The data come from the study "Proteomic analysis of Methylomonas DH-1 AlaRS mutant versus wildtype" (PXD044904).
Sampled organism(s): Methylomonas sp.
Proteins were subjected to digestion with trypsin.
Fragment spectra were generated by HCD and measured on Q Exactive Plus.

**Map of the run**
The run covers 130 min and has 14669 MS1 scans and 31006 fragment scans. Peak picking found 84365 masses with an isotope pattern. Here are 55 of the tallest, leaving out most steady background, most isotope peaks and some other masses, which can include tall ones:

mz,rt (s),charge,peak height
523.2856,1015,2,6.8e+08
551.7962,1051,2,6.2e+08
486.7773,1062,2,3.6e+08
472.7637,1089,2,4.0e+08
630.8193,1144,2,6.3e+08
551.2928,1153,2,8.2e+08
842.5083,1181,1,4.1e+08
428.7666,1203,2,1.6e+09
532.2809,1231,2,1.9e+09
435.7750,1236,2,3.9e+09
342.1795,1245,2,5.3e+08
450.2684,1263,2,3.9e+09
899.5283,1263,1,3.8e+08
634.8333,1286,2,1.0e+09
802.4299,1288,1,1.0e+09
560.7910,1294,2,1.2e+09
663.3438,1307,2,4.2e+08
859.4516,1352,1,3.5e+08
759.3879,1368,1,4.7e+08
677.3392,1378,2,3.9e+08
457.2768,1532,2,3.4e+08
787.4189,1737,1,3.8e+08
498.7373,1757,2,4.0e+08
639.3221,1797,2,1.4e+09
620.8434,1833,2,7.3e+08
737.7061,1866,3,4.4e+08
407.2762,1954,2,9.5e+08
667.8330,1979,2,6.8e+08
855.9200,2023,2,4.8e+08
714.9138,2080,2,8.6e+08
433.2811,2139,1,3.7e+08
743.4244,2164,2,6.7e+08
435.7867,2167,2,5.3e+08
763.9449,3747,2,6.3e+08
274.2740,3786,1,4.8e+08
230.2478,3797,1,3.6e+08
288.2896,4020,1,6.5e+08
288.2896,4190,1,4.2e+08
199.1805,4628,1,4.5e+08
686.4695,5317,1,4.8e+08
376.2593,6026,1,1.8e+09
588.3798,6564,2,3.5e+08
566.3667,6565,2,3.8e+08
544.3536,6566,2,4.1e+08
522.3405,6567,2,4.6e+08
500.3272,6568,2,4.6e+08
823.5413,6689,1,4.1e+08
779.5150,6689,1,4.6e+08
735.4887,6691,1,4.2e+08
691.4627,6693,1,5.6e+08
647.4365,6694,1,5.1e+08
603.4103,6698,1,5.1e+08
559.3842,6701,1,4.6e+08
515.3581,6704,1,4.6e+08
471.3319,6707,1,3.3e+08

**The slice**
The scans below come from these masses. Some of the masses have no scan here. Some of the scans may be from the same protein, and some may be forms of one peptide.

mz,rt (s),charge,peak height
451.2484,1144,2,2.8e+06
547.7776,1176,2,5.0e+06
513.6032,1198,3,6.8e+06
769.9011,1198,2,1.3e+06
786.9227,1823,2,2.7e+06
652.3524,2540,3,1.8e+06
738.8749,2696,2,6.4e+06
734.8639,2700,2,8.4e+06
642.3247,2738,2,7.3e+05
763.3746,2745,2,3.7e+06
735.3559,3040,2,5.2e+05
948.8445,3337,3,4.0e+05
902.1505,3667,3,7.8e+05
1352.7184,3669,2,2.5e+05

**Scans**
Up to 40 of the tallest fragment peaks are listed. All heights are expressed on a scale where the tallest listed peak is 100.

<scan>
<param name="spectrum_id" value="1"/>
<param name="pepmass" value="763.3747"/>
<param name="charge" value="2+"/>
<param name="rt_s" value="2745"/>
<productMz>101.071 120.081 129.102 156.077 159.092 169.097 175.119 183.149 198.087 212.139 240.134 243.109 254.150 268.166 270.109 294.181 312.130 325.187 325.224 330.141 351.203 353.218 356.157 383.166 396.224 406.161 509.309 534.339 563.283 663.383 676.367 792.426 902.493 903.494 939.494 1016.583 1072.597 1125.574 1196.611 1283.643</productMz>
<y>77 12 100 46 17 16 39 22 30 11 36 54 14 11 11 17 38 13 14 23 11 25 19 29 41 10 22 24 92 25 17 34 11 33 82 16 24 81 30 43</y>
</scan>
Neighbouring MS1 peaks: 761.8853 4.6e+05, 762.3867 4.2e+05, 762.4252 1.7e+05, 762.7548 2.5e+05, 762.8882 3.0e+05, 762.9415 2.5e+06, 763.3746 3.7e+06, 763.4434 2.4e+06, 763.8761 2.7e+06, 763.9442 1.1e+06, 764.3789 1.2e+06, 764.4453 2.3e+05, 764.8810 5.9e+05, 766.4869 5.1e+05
Peptide call: [Carbamidomethyl]-ANSAWFEEFLVR
Certainty: 65%
Matched peaks:
y7	939.494
y8	1125.574
a1	101.071
b2	243.109
y10	1283.643
y1	175.119
b3-18	312.130
y6	792.426
y9	1196.611
b4-18	383.166
y5	663.383
y4	534.339
b3	330.141
imm(W)	159.092
imm(F)	120.081
internal-FEE	406.161

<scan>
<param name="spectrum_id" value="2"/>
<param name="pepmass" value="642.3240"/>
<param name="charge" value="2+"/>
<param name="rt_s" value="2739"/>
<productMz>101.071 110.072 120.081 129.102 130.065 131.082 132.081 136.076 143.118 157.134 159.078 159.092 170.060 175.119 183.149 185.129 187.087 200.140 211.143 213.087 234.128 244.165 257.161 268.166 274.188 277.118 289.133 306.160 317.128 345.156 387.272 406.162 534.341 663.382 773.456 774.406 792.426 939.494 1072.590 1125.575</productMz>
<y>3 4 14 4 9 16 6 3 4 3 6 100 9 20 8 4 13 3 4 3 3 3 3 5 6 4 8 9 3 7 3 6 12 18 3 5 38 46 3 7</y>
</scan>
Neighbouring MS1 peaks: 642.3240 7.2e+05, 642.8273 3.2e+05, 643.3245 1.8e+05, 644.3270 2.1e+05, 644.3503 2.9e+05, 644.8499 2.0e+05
Peptide call: SAWFEEFLVR
Certainty: 99%
Matched peaks:
imm(W)	159.092
y7	939.494
y6	792.426
y1	175.119
y5	663.382
a2	131.082
imm(F)	120.081
y4	534.341
y8	1125.575
b3	345.156
y2	274.188
internal-FEE	406.162
b2	159.078
internal-FE	277.118
y3	387.272
y2-17	257.161

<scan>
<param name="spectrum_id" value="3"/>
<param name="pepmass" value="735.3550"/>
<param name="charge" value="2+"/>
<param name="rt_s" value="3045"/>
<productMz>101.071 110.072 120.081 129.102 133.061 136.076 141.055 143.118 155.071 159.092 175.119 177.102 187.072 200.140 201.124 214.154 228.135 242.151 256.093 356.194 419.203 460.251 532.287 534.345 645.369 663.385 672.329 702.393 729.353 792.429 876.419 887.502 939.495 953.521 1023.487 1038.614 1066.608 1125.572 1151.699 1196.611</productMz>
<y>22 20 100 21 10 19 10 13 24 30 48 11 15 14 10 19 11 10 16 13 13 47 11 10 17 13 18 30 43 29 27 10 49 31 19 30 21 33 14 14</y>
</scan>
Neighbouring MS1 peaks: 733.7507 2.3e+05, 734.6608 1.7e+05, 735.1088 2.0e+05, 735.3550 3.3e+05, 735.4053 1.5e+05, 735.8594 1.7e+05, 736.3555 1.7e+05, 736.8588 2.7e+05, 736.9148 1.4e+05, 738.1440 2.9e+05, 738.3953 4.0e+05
Compared with scan 2, the neutral mass is about 186.06 Da heavier. Recurring here: that scan's y1, y4, y5, y6, y7 and y8.
Peptide call: AN[Deamidated]SAWFEEFLVR
Certainty: 98%
Matched peaks:
imm(F)	120.081
y7	939.495
y1	175.119
y8	1125.572
imm(W)	159.092
y6	792.429
y5-18	645.369
b3-18	256.093
b2	187.072
y9	1196.611
y5	663.385
y4	534.345

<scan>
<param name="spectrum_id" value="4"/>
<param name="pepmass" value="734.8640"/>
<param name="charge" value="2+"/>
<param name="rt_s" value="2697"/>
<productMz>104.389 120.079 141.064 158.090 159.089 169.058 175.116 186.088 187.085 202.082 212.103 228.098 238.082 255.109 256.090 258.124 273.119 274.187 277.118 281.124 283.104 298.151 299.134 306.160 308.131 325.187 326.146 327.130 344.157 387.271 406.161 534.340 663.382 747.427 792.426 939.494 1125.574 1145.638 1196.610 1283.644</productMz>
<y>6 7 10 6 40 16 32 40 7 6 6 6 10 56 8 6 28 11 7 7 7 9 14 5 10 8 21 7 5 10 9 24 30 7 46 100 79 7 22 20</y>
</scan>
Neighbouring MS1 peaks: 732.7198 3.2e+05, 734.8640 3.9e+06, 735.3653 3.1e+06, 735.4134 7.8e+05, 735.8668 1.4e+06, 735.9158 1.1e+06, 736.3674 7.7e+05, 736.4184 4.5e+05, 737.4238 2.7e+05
Against scan 3, this peptide measures about 0.98 Da lighter. Shared peaks include scan 3's y1, y4, y5, y6, y7, y8 and y9. Moved by the same mass: that scan's b2 to 186.088.
Peptide call: ANSAWFEEFLVR
Certainty: 99%
Matched peaks:
y7	939.494
y8	1125.574
b3-18	255.109
y6	792.426
b2	186.088
imm(W)	159.089
y1	175.116
y5	663.382
b3	273.119
y4	534.340
y9	1196.610
b4-18	326.146
y10	1283.644
b2-17	169.058
y2	274.187
y3	387.271
internal-FEE	406.161
b3-17	256.090
b4-17	327.130
imm(F)	120.079
internal-FE	277.118
internal-NS	202.082
internal-AW	258.124
a2	158.090
b4	344.157

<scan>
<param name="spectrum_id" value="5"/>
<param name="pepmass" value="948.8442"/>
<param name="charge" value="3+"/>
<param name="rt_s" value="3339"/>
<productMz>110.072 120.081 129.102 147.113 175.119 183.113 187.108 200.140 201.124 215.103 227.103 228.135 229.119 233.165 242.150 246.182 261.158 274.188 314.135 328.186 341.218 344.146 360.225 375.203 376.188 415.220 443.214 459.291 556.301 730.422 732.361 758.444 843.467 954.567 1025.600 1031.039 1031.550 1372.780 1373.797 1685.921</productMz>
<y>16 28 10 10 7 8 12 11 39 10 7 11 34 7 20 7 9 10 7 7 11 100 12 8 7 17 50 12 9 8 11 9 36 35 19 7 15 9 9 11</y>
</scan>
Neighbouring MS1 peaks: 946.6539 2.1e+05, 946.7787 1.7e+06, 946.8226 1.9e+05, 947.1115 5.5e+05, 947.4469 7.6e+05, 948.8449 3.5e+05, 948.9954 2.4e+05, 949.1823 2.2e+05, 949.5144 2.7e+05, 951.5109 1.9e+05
Peptide call: DIDVIQVFIDPESPLHAPVGLEVNVK with an M+1 precursor
Certainty: 99%
Matched peaks:
b3	344.146
b4	443.214
a2	201.124
y16^2	843.467
y9	954.567
b2	229.119
imm(F)	120.081
internal-IQ	242.150
y10	1025.600
a4	415.220
imm(H)	110.072
y3	360.225
internal-DV-28	187.108
y4	459.291
internal-QV-28	200.140
internal-VIQ	341.218
y16	1685.921
internal-QV	228.135
y1	147.113
internal-DV	215.103
y1-18	129.102
internal-FI	261.158
y7	758.444
y13	1372.780
b5	556.301
internal-QVF	375.203
y14^2	730.422
internal-FI-28	233.165
internal-IDV	328.186
internal-FID	376.188
internal-PE	227.103
internal-PES	314.135
y2	246.182

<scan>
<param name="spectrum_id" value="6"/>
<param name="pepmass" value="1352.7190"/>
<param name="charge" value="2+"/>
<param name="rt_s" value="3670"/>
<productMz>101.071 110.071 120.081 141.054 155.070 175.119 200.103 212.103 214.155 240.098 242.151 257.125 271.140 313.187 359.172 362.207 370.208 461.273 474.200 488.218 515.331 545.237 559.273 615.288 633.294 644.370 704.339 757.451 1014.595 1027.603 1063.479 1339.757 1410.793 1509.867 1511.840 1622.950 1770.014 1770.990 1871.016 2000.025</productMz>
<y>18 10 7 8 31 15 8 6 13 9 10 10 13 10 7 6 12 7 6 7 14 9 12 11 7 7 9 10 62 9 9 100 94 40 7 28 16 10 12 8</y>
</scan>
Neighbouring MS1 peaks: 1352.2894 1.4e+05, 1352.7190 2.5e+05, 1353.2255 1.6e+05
Peptide call: AAQQSFAETFLVAPIDGTVLENILR with an M+1 precursor
Certainty: 99%
Matched peaks:
y12	1339.757
y13	1410.793
y9	1014.595
y14	1509.867
y15	1622.950
imm(Q)	101.071
y16	1770.014
y1	175.119
y4	515.331
b3	271.140
b6-18	615.288
y6	757.451
internal-QQ	257.125
b10-18	1063.479
b7	704.339
internal-AQ	200.103
internal-TFLV	461.273
imm(F)	120.081
b6	633.294
y5	644.370
internal-TFL	362.207

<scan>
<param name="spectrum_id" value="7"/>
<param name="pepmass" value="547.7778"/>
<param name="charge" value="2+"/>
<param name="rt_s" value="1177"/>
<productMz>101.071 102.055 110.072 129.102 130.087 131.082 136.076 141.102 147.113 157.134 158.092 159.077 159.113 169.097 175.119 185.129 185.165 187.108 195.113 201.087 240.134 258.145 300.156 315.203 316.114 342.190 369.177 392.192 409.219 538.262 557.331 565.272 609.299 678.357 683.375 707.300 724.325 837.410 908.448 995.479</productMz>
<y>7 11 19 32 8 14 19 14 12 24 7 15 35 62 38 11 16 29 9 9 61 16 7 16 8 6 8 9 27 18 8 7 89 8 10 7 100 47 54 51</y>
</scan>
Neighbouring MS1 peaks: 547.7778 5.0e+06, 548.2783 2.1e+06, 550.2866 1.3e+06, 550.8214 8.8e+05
Peptide call: VSALDAEYAR
Certainty: 99%
Matched peaks:
y6	724.325
y5	609.299
b2-18	169.097
b3-18	240.134
y8	908.448
y9	995.479
y7	837.410
y1	175.119
a2	159.113
b2	187.108
y3	409.219
internal-AL-28	157.134
imm(Y)	136.076
y4	538.262
b3	258.145
internal-SA	159.077
internal-SA-28	131.082
imm(E)	102.055
internal-AL	185.129
y3-17	392.192
internal-AE	201.087
internal-DAE	316.114
y1-17	158.092
internal-ALD	300.156
y6-17	707.300

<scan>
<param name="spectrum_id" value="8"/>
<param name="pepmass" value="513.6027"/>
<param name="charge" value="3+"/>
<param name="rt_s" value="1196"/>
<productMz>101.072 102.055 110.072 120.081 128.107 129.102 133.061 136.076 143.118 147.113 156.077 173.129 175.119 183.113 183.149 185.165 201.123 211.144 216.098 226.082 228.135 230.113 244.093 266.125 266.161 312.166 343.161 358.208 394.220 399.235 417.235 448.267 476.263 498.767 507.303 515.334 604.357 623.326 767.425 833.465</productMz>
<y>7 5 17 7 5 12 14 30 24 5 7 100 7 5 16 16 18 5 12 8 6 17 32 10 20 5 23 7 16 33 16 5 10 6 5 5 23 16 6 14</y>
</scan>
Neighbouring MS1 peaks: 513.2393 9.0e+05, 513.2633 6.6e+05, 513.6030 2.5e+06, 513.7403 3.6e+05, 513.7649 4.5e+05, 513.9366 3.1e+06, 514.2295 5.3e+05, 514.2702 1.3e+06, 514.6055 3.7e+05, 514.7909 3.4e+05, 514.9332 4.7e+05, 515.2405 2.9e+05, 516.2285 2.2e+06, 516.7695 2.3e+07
Peptide call: SLNEVYPIGAHKPN
Certainty: 99%
Matched peaks:
a2	173.129
internal-NE	244.093
imm(Y)	136.076
internal-PIGAHK	604.357
internal-NEV	343.161
internal-HK	266.161
b2	201.123
imm(H)	110.072
y2	230.113
y8^2	417.235
y6	623.326
internal-PI-28	183.149
internal-GAHK	394.220
y1	133.061
y8	833.465
internal-NE-28	216.098
internal-PIGAH	476.263
internal-GAH	266.125
internal-NE-18	226.082
y3	358.208
y9^2	498.767
internal-LN	228.135
internal-PI	211.144
b2-18	183.113
y6^2	312.166
imm(E)	102.055

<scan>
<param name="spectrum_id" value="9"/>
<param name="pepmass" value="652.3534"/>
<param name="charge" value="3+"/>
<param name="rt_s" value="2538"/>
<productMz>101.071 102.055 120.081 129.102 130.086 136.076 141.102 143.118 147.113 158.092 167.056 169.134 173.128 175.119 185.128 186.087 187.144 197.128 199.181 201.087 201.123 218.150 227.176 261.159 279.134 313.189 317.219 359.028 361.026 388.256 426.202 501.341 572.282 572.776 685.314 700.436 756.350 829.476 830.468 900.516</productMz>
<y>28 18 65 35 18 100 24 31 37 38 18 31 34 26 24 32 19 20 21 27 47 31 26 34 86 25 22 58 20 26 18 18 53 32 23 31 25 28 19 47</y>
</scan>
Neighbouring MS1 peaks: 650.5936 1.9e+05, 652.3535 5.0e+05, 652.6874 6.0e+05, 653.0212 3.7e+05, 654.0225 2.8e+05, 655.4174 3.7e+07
Peptide call: NAEEQLAVTVAEAQLAVAK
Certainty: 99%
Matched peaks:
y2-17	201.123
y9	900.516
a2	158.092
y1	147.113
y1-18	129.102
b2	186.087
y7	700.436
y2	218.150
y8	829.476
imm(Q)	101.071
y4	388.256
internal-QLA	313.189
b7	756.350
b6	685.314
y3	317.219
imm(E)	102.055
y1-17	130.086
y5	501.341

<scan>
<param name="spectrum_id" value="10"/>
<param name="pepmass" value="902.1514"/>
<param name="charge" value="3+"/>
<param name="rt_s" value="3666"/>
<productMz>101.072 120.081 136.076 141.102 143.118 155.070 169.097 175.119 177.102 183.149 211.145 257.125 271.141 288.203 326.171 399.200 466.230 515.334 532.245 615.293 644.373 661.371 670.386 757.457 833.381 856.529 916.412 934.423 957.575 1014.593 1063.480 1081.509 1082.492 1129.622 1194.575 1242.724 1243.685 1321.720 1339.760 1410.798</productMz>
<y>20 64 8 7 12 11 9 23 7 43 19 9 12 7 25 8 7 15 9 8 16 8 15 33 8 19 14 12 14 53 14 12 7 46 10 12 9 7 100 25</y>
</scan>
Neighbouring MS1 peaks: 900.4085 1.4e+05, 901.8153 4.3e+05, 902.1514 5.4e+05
Peptide call: AAQQSFAETFLVAPIDGTVLENILR with an M+1 precursor
Certainty: 99%
Matched peaks:
y12	1339.760
imm(F)	120.081
y9	1014.593
y10	1129.622
internal-PI-28	183.149
y6	757.457
y13	1410.798
internal-PID	326.171
y1	175.119
imm(Q)	101.072
y7	856.529
internal-PI	211.145
y5	644.373
y12^2	670.386
y4	515.334
y8	957.575
b9-18	916.412
b10-18	1063.480
b9	934.423
b3	271.141
b10	1081.509
b11	1194.575
internal-QQ	257.125
internal-AP	169.097
b6-18	615.293
b4	399.200
y12-18^2	661.371
b8	833.381
internal-AP-28	141.102
y2	288.203

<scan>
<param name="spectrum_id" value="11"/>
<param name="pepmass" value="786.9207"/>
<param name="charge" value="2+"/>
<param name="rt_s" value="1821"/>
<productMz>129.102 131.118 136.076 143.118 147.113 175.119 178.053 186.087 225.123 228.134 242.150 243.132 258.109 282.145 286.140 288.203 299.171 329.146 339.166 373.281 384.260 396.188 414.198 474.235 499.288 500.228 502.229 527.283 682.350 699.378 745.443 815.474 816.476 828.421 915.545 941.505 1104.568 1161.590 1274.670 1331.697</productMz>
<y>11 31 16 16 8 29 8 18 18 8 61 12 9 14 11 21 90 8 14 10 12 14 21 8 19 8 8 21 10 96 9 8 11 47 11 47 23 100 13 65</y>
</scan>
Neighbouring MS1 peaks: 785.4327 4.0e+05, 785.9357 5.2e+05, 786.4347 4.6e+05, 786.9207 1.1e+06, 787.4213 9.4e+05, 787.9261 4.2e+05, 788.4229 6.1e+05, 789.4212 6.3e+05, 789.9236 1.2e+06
Peptide call: IQGIGYIEPANEIR
Certainty: 99%
Matched peaks:
y10	1161.590
y6	699.378
b3	299.171
y12	1331.697
b2	242.150
y8	941.505
y7	828.421
y1	175.119
y9	1104.568
y2	288.203
internal-QG	186.087
b2-17	225.123
imm(Y)	136.076
b3-17	282.145
y11	1274.670
internal-IE	243.132
y6-17	682.350
internal-GIG	228.134

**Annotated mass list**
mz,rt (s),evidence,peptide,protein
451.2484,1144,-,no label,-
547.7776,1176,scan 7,VSALDAEYAR,Uncharacterized protein (A0A291ILK3)
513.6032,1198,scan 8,SLNEVYPIGAHKPN,Uncharacterized protein (A0A291ILU5)
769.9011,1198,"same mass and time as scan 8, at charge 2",SLNEVYPIGAHKPN,Uncharacterized protein (A0A291ILU5)
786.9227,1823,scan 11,IQGIGYIEPANEIR,Uncharacterized protein (A0A291ILK3)
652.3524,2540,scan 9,NAEEQLAVTVAEAQLAVAK,Uncharacterized protein (A0A291ILK3)
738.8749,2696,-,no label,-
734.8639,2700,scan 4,ANSAWFEEFLVR,Uncharacterized protein (A0A291ILU5)
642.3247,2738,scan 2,SAWFEEFLVR,Uncharacterized protein (A0A291ILU5)
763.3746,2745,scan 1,[Carbamidomethyl]-ANSAWFEEFLVR (uncertain),"Uncharacterized protein (A0A291ILU5), if the peptide is right"
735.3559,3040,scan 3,AN[Deamidated]SAWFEEFLVR,Uncharacterized protein (A0A291ILU5)
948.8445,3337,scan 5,DIDVIQVFIDPESPLHAPVGLEVNVK with an M+1 precursor,Uncharacterized protein (A0A291ILK3)
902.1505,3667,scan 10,AAQQSFAETFLVAPIDGTVLENILR with an M+1 precursor,Uncharacterized protein (A0A291ILK3)
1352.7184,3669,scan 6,AAQQSFAETFLVAPIDGTVLENILR with an M+1 precursor,Uncharacterized protein (A0A291ILK3)

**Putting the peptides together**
- Scans 2, 3, 4 and 8: 3 peptides of Uncharacterized protein (A1356_02610, A0A291ILU5, Methylomonas koyamae). These scans cover residues 14-25 and 108-121 of its 418 residues. Scan 1 may belong here too.
- Scans 5, 6, 7, 9, 10 and 11: 5 peptides of Uncharacterized protein (A1356_21070, A0A291ILK3, Methylomonas koyamae). These scans cover residues 32-45, 77-95, 119-128, 197-221 and 302-327 of its 331 residues.